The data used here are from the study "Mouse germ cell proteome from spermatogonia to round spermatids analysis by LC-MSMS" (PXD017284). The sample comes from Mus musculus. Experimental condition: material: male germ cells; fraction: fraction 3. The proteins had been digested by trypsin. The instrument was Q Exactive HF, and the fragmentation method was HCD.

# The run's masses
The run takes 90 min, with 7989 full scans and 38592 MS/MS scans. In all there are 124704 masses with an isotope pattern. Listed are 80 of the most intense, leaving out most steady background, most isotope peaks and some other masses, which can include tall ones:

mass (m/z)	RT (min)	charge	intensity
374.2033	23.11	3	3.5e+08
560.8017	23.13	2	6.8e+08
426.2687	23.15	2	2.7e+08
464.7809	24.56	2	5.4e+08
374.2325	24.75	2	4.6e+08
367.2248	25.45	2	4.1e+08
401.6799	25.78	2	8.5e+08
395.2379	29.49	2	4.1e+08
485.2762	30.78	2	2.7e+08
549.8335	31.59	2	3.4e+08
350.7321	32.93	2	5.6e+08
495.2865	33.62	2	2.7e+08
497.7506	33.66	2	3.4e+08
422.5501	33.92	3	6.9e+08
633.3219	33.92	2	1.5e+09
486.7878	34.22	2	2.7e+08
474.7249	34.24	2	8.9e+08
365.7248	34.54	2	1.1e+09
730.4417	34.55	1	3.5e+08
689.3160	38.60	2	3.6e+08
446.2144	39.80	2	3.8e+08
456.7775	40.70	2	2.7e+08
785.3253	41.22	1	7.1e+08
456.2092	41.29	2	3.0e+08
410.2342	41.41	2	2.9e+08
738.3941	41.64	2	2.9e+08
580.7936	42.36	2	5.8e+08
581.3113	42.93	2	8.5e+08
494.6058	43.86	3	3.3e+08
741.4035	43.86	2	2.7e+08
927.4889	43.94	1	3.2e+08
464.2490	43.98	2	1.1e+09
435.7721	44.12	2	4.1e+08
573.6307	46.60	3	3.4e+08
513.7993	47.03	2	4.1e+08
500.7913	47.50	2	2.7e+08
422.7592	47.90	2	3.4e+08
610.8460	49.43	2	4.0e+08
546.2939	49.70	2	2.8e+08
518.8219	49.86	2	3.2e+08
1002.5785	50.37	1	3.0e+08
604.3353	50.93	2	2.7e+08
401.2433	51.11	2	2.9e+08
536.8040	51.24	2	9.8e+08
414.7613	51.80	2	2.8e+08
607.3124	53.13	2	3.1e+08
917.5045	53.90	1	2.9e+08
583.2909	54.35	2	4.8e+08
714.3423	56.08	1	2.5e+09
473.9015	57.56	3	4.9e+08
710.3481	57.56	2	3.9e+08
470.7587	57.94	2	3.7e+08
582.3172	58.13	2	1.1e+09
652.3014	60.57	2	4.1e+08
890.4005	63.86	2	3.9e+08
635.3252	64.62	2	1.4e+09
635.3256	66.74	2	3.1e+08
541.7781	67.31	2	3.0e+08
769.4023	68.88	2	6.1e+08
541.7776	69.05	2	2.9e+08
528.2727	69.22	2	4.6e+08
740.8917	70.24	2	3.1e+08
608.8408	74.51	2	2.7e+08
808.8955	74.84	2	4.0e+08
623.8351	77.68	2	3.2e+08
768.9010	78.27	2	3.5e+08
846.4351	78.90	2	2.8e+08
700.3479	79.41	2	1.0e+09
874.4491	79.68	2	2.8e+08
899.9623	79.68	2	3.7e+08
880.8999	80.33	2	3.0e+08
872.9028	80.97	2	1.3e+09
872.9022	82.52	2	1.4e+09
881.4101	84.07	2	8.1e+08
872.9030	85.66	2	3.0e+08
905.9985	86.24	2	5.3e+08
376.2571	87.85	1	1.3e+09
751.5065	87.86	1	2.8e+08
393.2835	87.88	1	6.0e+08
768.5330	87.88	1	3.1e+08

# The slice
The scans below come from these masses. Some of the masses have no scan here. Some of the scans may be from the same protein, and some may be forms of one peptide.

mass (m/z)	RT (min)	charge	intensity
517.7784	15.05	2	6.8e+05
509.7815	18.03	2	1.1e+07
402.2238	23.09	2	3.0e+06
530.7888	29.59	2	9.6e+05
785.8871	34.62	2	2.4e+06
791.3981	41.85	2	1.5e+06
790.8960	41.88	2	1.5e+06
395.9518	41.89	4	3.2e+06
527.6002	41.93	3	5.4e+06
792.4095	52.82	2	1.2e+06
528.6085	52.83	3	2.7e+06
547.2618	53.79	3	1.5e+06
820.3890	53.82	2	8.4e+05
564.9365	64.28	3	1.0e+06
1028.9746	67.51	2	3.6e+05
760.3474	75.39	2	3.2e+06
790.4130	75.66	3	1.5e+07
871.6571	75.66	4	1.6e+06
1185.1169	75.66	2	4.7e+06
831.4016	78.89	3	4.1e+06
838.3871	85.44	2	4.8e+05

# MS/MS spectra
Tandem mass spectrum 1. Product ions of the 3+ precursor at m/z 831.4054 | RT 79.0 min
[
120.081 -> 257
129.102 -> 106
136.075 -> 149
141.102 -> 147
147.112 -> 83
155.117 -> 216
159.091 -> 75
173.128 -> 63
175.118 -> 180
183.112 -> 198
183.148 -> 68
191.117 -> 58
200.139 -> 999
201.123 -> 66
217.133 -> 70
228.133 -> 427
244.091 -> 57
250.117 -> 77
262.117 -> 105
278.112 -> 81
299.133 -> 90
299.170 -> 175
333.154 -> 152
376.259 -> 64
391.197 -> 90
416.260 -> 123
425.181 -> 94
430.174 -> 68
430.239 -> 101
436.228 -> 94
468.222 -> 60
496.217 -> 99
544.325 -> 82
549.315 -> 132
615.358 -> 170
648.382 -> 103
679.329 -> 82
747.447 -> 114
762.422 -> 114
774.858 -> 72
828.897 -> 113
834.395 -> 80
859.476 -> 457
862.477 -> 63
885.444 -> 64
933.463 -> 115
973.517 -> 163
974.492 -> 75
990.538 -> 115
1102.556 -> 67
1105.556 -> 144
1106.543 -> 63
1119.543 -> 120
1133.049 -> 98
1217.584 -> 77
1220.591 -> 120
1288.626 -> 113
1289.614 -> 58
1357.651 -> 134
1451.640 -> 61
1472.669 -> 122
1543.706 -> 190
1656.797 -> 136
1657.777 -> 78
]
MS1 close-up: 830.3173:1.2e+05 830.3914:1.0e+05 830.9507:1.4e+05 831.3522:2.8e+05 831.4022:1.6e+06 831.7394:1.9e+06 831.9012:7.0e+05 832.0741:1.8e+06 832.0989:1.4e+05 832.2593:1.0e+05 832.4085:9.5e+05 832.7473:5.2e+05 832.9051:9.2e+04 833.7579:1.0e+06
Ion assignments:
ion	m/z
y1	175.12
y3	436.23
y4	549.32
y5	648.38
y6	747.45
y7	862.48
y8	990.54
y9	1105.56
y10	1220.59
y11	1357.65
y11^2+	679.33
y12	1472.67
y13	1543.71
y14	1656.80
y14^2+	828.90
y15^2+	885.44
y19^2+	1133.05
b2	228.13
b3	299.17
y8-17	973.52
a2	200.14
DQ internal	244.09
NY-28 internal	250.12
FN internal	262.12
NY internal	278.11
AFN internal	333.15
NYI internal	391.20
FNY internal	425.18
AFNY internal	496.22
F immonium	120.08
Y immonium	136.08
Call: NIAFNYILADHDDQDVVLFNR, 99%

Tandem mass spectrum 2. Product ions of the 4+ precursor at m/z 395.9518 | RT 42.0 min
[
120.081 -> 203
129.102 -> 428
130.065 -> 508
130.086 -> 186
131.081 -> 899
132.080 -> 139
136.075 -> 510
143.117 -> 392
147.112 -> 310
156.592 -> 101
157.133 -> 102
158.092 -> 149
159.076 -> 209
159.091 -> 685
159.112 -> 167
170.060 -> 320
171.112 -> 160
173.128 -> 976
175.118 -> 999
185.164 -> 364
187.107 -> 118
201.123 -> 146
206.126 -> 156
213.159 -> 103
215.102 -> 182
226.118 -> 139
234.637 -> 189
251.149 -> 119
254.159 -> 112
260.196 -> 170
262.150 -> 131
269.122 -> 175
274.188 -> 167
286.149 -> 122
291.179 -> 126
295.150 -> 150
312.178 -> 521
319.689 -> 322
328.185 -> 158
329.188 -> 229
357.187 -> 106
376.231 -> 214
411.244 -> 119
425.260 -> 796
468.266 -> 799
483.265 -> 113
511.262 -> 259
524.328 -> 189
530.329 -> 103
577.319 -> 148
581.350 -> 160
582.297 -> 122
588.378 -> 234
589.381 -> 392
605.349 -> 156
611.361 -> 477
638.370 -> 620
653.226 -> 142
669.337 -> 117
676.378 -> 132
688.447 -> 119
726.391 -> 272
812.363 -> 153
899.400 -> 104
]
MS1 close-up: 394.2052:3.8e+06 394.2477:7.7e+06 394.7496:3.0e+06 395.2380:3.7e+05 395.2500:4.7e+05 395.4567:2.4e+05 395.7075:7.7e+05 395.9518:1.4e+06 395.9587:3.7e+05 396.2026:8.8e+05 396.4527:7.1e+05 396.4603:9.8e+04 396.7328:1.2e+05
Ion assignments:
ion	m/z
y1	175.12
y2	312.18
y2^2+	156.59
y3	425.26
y4	524.33
y5	611.36
y6	726.39
b2	159.08
b6	669.34
y1-17	158.09
y2-17	295.15
y4-17^2+	254.16
a2	131.08
AER internal	357.19
ERPQ internal	511.26
W immonium	159.09
Call: SAERPQWDSVLHR, 99%

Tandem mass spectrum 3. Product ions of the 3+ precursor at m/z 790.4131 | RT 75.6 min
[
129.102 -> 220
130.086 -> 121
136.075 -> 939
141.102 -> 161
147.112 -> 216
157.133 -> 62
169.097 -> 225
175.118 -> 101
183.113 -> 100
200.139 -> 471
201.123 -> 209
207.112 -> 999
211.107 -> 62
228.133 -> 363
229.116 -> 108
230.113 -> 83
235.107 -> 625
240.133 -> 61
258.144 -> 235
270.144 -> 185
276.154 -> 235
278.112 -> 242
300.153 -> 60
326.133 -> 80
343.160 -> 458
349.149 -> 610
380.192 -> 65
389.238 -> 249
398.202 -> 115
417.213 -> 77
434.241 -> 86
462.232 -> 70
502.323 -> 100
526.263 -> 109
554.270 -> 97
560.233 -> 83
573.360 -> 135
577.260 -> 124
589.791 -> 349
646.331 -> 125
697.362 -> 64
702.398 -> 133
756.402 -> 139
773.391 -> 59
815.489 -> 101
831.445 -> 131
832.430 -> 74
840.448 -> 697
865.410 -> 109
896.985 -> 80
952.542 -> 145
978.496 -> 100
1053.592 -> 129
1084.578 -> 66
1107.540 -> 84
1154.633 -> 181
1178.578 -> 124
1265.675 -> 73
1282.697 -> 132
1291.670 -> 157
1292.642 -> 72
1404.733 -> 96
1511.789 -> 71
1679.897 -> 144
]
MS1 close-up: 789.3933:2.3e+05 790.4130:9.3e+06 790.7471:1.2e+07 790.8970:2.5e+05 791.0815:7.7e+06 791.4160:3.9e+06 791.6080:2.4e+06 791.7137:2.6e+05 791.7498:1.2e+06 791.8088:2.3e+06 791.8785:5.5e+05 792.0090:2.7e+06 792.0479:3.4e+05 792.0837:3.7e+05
Ion assignments:
ion	m/z
y1	147.11
y2	276.15
y3	389.24
y4	502.32
y5	573.36
y6	702.40
y7	815.49
y8	952.54
y9	1053.59
y10	1154.63
y11	1282.70
y13	1511.79
y13^2+	756.40
y15	1679.90
y15^2+	840.45
y16^2+	896.99
b2	235.11
b3	349.15
b4	462.23
b5	577.26
y1-18	129.10
y1-17	130.09
y2-18	258.14
y11-17	1265.68
y12-17^2+	697.36
y15-18^2+	831.45
b5-17	560.23
a2	207.11
a4	434.24
PA-28 internal	141.10
PA internal	169.10
NI-28 internal	200.14
ID-28 internal	201.12
NI internal	228.13
ID internal	229.12
TQ internal	230.11
PAT internal	270.14
YN internal	278.11
NID internal	343.16
HIE internal	380.19
PATQ internal	398.20
PATQQ internal	526.26
Y immonium	136.08
Call: AYNIDIPATQQTTHIEALLEK, 99%

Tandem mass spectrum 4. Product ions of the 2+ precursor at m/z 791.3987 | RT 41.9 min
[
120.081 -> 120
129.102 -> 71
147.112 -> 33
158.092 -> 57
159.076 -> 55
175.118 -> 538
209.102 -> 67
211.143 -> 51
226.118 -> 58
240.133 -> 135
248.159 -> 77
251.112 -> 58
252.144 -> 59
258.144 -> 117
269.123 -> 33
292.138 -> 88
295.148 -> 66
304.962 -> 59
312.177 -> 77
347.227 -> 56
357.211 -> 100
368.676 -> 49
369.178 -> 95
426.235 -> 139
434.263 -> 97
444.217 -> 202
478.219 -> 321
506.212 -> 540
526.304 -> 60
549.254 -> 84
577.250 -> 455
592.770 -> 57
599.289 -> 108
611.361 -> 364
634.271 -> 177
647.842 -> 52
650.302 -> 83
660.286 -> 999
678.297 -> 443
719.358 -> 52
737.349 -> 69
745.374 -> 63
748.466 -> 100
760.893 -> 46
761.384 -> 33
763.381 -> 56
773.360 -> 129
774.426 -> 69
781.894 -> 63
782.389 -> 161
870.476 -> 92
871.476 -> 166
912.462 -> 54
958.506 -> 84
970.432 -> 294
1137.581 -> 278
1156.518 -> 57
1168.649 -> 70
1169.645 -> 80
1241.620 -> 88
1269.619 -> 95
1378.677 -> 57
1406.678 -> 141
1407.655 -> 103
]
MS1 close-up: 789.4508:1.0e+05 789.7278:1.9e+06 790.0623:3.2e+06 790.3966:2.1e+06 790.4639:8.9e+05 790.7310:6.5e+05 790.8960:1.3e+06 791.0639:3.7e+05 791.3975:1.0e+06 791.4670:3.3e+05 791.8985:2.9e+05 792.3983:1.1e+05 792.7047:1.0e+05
Ion assignments:
ion	m/z
y1	175.12
y2	312.18
y5	611.36
y7	912.46
y9	1137.58
b2	159.08
b4	444.22
b8	970.43
b11	1269.62
b12	1406.68
y1-17	158.09
y2-17	295.15
a11	1241.62
a12	1378.68
precursor-18^2+	781.89
precursor-17^2+	782.39
Call: SAERPQWDSVLHR isolated at M+1, 99%

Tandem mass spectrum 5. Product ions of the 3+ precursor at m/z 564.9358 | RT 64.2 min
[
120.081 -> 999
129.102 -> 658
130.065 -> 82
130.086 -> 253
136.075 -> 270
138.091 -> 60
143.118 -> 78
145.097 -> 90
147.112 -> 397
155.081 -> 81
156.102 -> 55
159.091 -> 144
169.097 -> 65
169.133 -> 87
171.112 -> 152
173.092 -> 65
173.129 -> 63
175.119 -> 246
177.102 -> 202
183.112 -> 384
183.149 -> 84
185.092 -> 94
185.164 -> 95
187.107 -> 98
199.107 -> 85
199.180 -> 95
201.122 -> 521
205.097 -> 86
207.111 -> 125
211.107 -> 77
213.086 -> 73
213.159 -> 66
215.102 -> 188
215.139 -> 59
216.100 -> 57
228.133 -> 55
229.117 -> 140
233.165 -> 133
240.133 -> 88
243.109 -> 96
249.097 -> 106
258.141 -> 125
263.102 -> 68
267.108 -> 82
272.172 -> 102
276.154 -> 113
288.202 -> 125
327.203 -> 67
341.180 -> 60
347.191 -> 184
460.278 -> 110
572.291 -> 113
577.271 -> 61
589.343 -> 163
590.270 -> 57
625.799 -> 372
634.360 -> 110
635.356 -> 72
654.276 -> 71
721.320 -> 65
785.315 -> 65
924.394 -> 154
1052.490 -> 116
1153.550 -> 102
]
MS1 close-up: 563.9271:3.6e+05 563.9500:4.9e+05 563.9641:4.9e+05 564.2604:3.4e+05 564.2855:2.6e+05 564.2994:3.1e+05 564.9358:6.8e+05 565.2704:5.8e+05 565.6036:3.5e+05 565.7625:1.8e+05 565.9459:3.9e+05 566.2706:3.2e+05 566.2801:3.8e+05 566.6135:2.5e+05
Ion assignments:
ion	m/z
y1	147.11
y9	1052.49
y10	1153.55
y10^2+	577.27
y1-18	129.10
y1-17	130.09
y2-17	187.11
F immonium	120.08
W immonium	159.09
Call: QGPWATFSAIEWDGK, 60%

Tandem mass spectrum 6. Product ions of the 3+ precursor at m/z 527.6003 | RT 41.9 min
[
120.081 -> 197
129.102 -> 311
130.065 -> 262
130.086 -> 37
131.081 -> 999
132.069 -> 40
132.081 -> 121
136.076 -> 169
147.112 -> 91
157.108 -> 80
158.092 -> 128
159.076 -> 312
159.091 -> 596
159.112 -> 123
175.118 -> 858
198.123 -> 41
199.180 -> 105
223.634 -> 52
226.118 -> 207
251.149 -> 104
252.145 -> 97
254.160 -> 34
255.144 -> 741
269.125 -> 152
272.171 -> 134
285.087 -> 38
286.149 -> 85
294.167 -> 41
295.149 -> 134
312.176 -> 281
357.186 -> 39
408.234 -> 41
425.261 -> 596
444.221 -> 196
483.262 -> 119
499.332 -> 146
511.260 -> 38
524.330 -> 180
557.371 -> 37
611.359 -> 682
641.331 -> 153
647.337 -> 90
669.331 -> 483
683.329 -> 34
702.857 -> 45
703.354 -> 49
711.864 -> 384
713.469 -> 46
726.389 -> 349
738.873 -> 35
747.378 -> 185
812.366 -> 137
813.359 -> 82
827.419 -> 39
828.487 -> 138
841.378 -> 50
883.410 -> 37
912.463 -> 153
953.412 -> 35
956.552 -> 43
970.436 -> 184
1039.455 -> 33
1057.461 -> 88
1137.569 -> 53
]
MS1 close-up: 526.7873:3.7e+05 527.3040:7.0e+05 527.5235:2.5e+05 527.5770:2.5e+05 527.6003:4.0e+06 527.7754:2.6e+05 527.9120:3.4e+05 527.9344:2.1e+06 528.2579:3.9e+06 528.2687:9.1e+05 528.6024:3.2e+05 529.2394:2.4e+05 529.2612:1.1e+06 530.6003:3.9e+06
Same neutral mass as scan 2, in a different charge state and at about the same time. Recurring here: that scan's b2, b6, y1, y2, y3, y4, y5 and y6.
Ion assignments:
ion	m/z
y1	175.12
y2	312.18
y3	425.26
y4	524.33
y5	611.36
y6	726.39
y7	912.46
y9	1137.57
y10^2+	647.34
y11^2+	711.86
y12^2+	747.38
b2	159.08
b4	444.22
b6	669.33
b8	970.44
b9	1057.46
y1-18	157.11
y1-17	158.09
y2-18	294.17
y2-17	295.15
y3-17	408.23
y11-18^2+	702.86
y11-17^2+	703.35
y12-17^2+	738.87
b8-17	953.41
b9-18	1039.46
a2	131.08
a6	641.33
PQ-28 internal	198.12
PQ internal	226.12
LH internal	251.15
RP internal	254.16
ER internal	286.15
AER internal	357.19
ERPQ internal	511.26
W immonium	159.09
Call: SAERPQWDSVLHR, 99%

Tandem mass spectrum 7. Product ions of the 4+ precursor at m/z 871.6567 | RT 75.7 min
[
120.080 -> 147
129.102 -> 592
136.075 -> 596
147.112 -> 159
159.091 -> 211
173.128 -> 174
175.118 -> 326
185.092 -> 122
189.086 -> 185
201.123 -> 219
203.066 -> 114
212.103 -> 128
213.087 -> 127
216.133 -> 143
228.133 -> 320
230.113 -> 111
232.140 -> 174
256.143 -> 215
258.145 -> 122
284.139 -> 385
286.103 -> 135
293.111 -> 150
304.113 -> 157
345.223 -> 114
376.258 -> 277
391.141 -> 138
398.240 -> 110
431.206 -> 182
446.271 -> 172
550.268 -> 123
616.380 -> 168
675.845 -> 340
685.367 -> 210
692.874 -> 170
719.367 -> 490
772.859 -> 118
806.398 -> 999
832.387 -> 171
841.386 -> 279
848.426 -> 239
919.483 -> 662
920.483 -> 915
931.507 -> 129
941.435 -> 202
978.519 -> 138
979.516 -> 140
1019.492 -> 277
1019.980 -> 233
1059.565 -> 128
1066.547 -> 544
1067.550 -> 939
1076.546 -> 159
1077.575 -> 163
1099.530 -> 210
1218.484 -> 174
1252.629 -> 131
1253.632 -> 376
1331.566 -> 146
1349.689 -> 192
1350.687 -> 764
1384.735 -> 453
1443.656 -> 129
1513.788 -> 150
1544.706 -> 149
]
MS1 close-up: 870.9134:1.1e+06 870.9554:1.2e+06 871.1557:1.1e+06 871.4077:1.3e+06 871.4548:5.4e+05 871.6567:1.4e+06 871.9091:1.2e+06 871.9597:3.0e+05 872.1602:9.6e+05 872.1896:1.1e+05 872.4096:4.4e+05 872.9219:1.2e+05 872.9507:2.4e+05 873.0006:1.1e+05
Ion assignments:
ion	m/z
y1	175.12
y5	685.37
y6	848.43
y9	1099.53
y9^2+	550.27
y13	1443.66
y14	1544.71
y14^2+	772.86
y15^2+	841.39
y17^2+	941.44
y19^2+	1019.49
b2	216.13
b10	1218.48
b11	1331.57
b18^2+	1019.98
y15-18^2+	832.39
GTA-18 internal	212.10
GTA internal	230.11
GVT internal	258.15
F immonium	120.08
Y immonium	136.08
Call: SKDTESYEYDLIGVTVHTGTADGGHYYSFIR isolated at M+2, 90%

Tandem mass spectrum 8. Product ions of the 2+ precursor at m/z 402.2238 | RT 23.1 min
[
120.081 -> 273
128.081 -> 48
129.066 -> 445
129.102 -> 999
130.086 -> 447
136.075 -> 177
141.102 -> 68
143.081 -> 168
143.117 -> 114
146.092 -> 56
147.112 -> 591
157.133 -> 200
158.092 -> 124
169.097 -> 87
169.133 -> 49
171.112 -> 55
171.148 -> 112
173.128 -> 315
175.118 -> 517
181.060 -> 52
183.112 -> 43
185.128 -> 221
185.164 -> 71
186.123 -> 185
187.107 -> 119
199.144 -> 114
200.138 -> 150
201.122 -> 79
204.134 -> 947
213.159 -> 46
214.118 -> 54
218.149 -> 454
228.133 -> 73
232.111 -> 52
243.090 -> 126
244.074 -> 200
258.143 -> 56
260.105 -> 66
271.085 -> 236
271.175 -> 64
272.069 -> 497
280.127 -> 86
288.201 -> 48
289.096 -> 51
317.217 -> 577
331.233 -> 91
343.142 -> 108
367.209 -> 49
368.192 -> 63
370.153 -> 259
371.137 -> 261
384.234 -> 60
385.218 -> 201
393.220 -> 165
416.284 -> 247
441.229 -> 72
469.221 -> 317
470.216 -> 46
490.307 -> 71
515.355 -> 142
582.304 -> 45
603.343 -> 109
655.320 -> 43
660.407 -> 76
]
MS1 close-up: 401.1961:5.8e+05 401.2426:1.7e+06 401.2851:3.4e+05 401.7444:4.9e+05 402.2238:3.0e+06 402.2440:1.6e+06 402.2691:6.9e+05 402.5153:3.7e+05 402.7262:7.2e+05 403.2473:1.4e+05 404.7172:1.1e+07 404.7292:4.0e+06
Ion assignments:
ion	m/z
y1	147.11
y2	204.13
y3	317.22
y4	416.28
y5	515.36
b2	289.10
y1-18	129.10
y1-17	130.09
y2-18	186.12
y2-17	187.11
b2-18	271.09
b2-17	272.07
b3-18	370.15
b3-17	371.14
b4-18	469.22
b5-18	582.30
precursor-18^2+	393.22
LG-28 internal	143.12
LG internal	171.11
VV-28 internal	171.15
VL-28 internal	185.16
VV internal	199.14
VL internal	213.16
C[Carbamidomethyl]V-28 internal	232.11
C[Carbamidomethyl]V internal	260.11
Call: QC[Carbamidomethyl]VVLGK, 98%

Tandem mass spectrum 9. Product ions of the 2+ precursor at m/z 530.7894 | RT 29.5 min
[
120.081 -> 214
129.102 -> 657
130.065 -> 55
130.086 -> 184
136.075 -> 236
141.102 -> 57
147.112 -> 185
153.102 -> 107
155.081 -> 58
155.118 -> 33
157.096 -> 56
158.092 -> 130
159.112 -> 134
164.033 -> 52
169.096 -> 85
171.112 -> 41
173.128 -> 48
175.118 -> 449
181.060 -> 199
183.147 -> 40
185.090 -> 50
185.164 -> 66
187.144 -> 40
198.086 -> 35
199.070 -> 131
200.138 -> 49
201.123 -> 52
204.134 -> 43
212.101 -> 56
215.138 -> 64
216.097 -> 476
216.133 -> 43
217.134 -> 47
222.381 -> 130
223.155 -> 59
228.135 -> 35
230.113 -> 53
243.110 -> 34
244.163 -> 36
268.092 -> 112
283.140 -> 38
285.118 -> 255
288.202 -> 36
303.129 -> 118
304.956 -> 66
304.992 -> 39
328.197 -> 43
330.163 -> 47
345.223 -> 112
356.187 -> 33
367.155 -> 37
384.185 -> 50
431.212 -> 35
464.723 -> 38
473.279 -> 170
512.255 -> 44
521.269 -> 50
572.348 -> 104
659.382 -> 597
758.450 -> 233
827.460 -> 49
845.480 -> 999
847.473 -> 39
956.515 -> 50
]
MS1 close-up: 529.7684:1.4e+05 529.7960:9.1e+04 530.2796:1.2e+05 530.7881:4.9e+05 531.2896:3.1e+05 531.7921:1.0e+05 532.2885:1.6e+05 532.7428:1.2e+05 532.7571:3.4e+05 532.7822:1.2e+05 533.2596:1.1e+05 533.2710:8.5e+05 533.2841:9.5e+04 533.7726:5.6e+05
Ion assignments:
ion	m/z
y1	175.12
y2	288.20
y3	345.22
y4	473.28
y5	572.35
y6	659.38
y7	758.45
y8	845.48
b2	216.10
b3	303.13
y1-17	158.09
y3-17	328.20
y9-17	956.52
b2-18	198.09
b2-17	199.07
b3-18	285.12
b4-18	384.19
GI internal	171.11
VQ-28 internal	200.14
VQ internal	228.14
Call: SQSVSVQGIR, 99%

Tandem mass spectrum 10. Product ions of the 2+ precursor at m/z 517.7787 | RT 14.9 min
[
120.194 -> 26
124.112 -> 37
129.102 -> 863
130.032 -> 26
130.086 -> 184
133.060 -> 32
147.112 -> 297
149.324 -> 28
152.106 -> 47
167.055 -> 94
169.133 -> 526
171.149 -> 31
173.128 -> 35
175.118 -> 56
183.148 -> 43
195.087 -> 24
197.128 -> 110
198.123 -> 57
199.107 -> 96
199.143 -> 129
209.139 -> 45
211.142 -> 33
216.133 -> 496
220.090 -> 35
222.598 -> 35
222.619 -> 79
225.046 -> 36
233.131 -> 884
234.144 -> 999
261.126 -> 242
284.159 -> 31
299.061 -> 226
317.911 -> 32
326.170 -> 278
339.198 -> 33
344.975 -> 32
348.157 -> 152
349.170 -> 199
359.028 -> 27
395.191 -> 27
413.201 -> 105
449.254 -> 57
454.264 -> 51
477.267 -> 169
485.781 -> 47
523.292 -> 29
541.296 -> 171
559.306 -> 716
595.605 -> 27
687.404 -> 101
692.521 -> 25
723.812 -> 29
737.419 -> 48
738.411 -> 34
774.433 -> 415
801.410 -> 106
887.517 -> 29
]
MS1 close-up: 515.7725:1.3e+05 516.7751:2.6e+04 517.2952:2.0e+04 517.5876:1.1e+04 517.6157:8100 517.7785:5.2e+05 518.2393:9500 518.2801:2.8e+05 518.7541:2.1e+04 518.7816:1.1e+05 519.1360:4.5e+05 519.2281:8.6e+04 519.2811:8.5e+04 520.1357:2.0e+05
Ion assignments:
ion	m/z
y1	147.11
y2	234.14
y3	349.17
y5	559.31
y6	687.40
y7	774.43
y8	887.52
b2	261.13
b3	348.16
b7	801.41
y1-18	129.10
y1-17	130.09
y2-18	216.13
y5-18	541.30
b2-64	197.13
b3-64	284.16
b7-64	737.42
a2	233.13
precursor-64^2+	485.78
PI-28 internal	183.15
PI internal	211.14
PID internal	326.17
PIDS internal	413.20
KPID internal	454.26
Call: M[Oxidation]ISKPIDSK, 99%

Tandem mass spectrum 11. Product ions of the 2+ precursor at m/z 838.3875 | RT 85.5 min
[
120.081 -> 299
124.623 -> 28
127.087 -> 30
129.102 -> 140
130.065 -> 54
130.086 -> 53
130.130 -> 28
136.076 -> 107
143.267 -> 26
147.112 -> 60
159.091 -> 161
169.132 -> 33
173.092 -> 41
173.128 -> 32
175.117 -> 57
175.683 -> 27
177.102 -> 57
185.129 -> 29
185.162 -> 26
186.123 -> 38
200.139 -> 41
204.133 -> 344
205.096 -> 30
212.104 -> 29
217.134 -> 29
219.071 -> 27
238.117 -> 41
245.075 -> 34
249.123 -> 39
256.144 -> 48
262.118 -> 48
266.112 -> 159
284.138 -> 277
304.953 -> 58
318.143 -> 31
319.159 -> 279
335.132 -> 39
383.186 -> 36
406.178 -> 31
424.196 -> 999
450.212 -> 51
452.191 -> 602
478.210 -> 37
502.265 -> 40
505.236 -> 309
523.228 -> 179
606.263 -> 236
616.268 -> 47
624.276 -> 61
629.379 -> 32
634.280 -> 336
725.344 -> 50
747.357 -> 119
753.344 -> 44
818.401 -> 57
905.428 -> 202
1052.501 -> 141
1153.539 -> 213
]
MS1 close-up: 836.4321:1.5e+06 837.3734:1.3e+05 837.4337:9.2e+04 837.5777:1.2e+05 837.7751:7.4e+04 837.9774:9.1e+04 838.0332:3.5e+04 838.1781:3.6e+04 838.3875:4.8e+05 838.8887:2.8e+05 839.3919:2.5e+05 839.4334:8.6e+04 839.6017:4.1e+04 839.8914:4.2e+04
Ion assignments:
ion	m/z
y1	147.11
y2	204.13
y3	319.16
y4	505.24
y5	634.28
y6	747.36
y7	818.40
y8	905.43
y9	1052.50
y10	1153.54
b3	266.11
b4	452.19
b5	523.23
b6	624.28
y1-18	129.10
y1-17	130.09
y2-18	186.12
y5-18	616.27
b6-18	606.26
a3	238.12
a4	424.20
AT internal	173.09
AI internal	185.13
TF internal	249.12
PW-28 internal	256.14
PW internal	284.14
F immonium	120.08
W immonium	159.09
Call: [Gln->pyro-Glu]-QGPWATFSAIEWDGK, 99%

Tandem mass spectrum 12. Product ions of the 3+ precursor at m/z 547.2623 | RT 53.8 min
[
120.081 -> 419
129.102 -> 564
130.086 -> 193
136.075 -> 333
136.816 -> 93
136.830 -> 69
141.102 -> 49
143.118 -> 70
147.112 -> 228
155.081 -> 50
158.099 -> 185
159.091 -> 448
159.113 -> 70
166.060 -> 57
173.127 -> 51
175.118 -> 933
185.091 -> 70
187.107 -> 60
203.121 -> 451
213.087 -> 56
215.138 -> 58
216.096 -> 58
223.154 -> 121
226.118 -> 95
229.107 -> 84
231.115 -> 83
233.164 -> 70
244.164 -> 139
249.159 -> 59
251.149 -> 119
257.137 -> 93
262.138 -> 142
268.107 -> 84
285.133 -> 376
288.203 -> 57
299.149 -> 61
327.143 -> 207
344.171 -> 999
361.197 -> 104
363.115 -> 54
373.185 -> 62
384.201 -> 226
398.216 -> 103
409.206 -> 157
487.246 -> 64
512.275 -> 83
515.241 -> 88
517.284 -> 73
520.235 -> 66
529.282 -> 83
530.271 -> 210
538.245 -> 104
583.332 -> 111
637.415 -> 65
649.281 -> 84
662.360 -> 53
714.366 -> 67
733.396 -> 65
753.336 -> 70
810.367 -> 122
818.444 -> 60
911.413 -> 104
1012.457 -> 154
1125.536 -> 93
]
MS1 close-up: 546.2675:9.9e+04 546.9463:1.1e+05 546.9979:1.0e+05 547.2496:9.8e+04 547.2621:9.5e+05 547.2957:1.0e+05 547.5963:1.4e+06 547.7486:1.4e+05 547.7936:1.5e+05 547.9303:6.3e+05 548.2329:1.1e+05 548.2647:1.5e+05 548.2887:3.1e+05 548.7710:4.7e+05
Ion assignments:
ion	m/z
y1	147.11
y2	262.14
y3	409.21
y4	538.25
y6	753.34
y7	810.37
y8	911.41
y9	1012.46
y10	1125.54
b2	231.12
b4	515.24
y1-18	129.10
y1-17	130.09
y4-18	520.24
y5-17	649.28
a2	203.12
a4	487.25
VFH internal	384.20
FHI internal	398.22
F immonium	120.08
Call: MVFHITTGSQEFDK, 99%

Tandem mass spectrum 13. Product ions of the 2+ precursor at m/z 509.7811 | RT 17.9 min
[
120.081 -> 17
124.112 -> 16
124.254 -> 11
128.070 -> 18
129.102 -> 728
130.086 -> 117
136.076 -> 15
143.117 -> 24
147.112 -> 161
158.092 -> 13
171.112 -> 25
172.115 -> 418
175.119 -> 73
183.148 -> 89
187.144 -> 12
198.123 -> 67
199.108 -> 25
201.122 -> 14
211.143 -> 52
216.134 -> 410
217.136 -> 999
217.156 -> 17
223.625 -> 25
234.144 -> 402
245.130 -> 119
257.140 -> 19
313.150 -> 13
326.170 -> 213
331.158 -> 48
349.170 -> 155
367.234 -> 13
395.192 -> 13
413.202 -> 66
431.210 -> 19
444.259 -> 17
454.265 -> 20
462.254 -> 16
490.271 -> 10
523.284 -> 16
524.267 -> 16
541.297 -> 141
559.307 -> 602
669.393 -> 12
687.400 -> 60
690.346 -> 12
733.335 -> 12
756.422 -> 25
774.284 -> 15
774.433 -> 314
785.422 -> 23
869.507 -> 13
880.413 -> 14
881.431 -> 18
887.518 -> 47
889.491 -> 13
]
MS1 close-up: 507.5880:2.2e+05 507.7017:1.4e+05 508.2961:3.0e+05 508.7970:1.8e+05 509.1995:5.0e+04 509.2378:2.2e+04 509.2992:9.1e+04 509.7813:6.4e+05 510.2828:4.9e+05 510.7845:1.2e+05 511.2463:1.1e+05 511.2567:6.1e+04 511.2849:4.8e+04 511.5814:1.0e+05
Compared with scan 10, the neutral mass is about 16.00 Da lighter. The peaks in common include scan 10's y1, y2, y3, y5, y6, y7 and y8. Moved by the same mass: that scan's b2 to 245.13, b7 to 785.42.
Ion assignments:
ion	m/z
y1	147.11
y2	234.14
y3	349.17
y4	462.25
y5	559.31
y6	687.40
y7	774.43
y8	887.52
y8^2+	444.26
b2	245.13
b7	785.42
y1-18	129.10
y1-17	130.09
y2-18	216.13
y3-18	331.16
y5-18	541.30
y6-18	669.39
y7-18	756.42
y8-18	869.51
a2	217.14
PI-28 internal	183.15
IS internal	201.12
PI internal	211.14
PID internal	326.17
PIDS internal	413.20
KPID internal	454.27
Call: MISKPIDSK, 99%

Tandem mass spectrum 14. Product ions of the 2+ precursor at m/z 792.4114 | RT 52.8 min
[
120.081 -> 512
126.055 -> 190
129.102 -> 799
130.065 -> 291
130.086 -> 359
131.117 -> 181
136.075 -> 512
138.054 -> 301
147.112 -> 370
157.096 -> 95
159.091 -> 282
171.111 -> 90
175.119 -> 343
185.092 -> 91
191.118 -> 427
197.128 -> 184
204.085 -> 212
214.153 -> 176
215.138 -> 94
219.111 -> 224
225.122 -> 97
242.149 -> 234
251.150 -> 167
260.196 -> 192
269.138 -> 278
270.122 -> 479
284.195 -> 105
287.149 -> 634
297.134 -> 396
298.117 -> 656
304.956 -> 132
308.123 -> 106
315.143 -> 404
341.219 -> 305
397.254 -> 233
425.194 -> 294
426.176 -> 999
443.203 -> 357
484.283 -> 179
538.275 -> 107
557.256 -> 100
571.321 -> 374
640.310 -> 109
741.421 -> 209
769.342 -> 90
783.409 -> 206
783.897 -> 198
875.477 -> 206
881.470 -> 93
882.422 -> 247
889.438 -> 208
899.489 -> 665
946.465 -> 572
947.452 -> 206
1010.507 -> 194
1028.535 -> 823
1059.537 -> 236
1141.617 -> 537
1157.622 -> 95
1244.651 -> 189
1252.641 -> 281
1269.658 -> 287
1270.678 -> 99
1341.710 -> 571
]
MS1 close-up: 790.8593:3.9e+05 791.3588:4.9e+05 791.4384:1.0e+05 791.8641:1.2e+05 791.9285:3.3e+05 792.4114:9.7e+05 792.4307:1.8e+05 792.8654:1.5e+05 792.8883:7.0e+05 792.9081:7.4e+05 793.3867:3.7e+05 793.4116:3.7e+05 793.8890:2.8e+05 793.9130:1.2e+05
Ion assignments:
ion	m/z
y1	147.11
y2	260.20
y3	397.25
y4	484.28
y5	571.32
y7	741.42
y9	899.49
y10	1028.54
y11	1141.62
b2	315.14
b3	443.20
y1-18	129.10
y1-17	130.09
y9-18	881.47
y12-17	1252.64
b2-18	297.13
b2-17	298.12
b3-18	425.19
b3-17	426.18
b4-18	538.28
a2	287.15
precursor-18^2+	783.41
precursor-17^2+	783.90
GI internal	171.11
QI-28 internal	214.15
QI internal	242.15
HL internal	251.15
W immonium	159.09
Call: QWQIEGTGISSHLK, 99%

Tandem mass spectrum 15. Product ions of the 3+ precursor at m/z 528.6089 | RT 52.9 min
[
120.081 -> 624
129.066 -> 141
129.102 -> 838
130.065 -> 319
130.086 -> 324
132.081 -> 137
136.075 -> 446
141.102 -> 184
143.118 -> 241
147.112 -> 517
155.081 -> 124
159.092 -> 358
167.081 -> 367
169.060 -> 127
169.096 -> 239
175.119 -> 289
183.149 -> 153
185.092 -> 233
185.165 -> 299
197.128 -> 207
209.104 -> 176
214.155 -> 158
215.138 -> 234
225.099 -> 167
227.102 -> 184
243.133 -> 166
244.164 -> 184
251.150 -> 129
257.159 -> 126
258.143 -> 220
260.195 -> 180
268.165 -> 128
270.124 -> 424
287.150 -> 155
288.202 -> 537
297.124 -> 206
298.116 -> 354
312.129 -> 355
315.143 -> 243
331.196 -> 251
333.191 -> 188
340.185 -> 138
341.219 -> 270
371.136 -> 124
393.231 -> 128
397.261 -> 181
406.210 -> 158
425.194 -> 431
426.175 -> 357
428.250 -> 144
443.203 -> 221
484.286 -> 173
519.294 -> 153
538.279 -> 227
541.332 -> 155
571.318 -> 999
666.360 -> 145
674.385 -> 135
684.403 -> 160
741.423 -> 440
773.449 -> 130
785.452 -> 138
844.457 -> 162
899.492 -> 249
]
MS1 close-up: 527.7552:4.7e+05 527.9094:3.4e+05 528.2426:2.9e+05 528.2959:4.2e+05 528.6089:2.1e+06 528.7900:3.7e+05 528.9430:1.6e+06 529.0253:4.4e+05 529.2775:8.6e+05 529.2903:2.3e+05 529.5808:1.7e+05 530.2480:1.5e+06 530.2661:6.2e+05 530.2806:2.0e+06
Same neutral mass as scan 14, at another charge and at about the same time. Shared peaks include that scan's b2, b3, y1, y2, y4, y5, y7 and y9.
Ion assignments:
ion	m/z
y1	147.11
y2	260.20
y4	484.29
y5	571.32
y6	684.40
y7	741.42
y9	899.49
b2	315.14
b3	443.20
y1-18	129.10
y1-17	130.09
b2-17	298.12
b3-18	425.19
b3-17	426.18
b4-18	538.28
a2	287.15
GIS internal	258.14
SSH internal	312.13
W immonium	159.09
Call: QWQIEGTGISSHLK, 99%

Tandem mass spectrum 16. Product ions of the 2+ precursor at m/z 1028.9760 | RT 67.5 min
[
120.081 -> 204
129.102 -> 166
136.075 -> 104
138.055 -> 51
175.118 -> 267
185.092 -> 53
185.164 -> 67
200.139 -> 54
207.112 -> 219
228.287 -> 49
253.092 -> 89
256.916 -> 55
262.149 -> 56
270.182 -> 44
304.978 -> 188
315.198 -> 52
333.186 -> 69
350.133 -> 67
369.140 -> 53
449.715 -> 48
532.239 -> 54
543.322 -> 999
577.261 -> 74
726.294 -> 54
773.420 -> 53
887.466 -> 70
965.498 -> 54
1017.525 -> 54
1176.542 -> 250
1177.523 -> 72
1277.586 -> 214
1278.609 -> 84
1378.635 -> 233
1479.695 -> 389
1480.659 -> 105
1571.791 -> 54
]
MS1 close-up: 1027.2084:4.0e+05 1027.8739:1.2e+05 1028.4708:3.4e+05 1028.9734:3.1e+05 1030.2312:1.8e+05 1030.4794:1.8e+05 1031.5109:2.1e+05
Ion assignments:
ion	m/z
y1	175.12
y2	262.15
y3	333.19
y5	543.32
y7	773.42
y8	887.47
y10	1176.54
y11	1277.59
y12	1378.64
y13	1479.70
b3	350.13
b5	577.26
a2	207.11
F immonium	120.08
Call: SFDNLTTTC[Carbamidomethyl]ENMVPLASR isolated at M+1, 99%

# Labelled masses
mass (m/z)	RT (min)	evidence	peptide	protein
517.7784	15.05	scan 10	M[Oxidation]ISKPIDSK	Smchd1
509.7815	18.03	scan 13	MISKPIDSK	Smchd1
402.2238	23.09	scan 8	QC[Carbamidomethyl]VVLGK	Smchd1 (or a close relative)
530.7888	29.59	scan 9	SQSVSVQGIR	Smchd1
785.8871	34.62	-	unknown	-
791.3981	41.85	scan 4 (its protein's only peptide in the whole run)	SAERPQWDSVLHR isolated at M+1	Mtmr3 (rests on one peptide)
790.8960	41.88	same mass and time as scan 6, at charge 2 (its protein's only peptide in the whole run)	SAERPQWDSVLHR	Mtmr3 (rests on one peptide)
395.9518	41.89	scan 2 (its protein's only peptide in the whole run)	SAERPQWDSVLHR	Mtmr3 (rests on one peptide)
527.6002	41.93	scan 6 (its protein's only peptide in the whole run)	SAERPQWDSVLHR	Mtmr3 (rests on one peptide)
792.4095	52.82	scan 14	QWQIEGTGISSHLK	Usp34
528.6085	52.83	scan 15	QWQIEGTGISSHLK	Usp34
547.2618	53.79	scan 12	MVFHITTGSQEFDK	Dmc1
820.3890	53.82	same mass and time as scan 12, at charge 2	MVFHITTGSQEFDK	Dmc1
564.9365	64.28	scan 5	QGPWATFSAIEWDGK (uncertain)	Smchd1, if the peptide is right
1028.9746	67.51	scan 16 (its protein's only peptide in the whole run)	SFDNLTTTC[Carbamidomethyl]ENMVPLASR isolated at M+1	Mtmr3 (rests on one peptide)
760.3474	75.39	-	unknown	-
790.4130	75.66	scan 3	AYNIDIPATQQTTHIEALLEK	Smchd1
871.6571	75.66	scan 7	SKDTESYEYDLIGVTVHTGTADGGHYYSFIR isolated at M+2	Usp34
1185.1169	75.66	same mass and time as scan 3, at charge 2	AYNIDIPATQQTTHIEALLEK	Smchd1
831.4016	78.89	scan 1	NIAFNYILADHDDQDVVLFNR	Usp34
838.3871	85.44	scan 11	[Gln->pyro-Glu]-QGPWATFSAIEWDGK	Smchd1

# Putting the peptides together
- Scans 1, 7, 14 and 15: 3 peptides of Ubiquitin carboxyl-terminal hydrolase 34 (Usp34, Q6ZQ93). These scans cover residues 1225-1238, 2177-2207 and 2865-2885 of its 3582 residues.
- Scans 2, 4, 6 and 16: 2 peptides of Phosphatidylinositol-3,5-bisphosphate 3-phosphatase MTMR3 (Mtmr3, Q8K296). These scans cover residues 613-630 and 886-898 of its 1196 residues.
- Scans 3, 8, 9, 10, 11 and 13: 5 peptides of Structural maintenance of chromosomes flexible hinge domain-containing protein 1 (Smchd1, Q6P5D8). These scans cover residues 252-260, 593-607, 1215-1224, 1675-1695 and 1899-1905 of its 2007 residues. 1 of the peptides could also come from a close relative. Scan 5 may belong here too.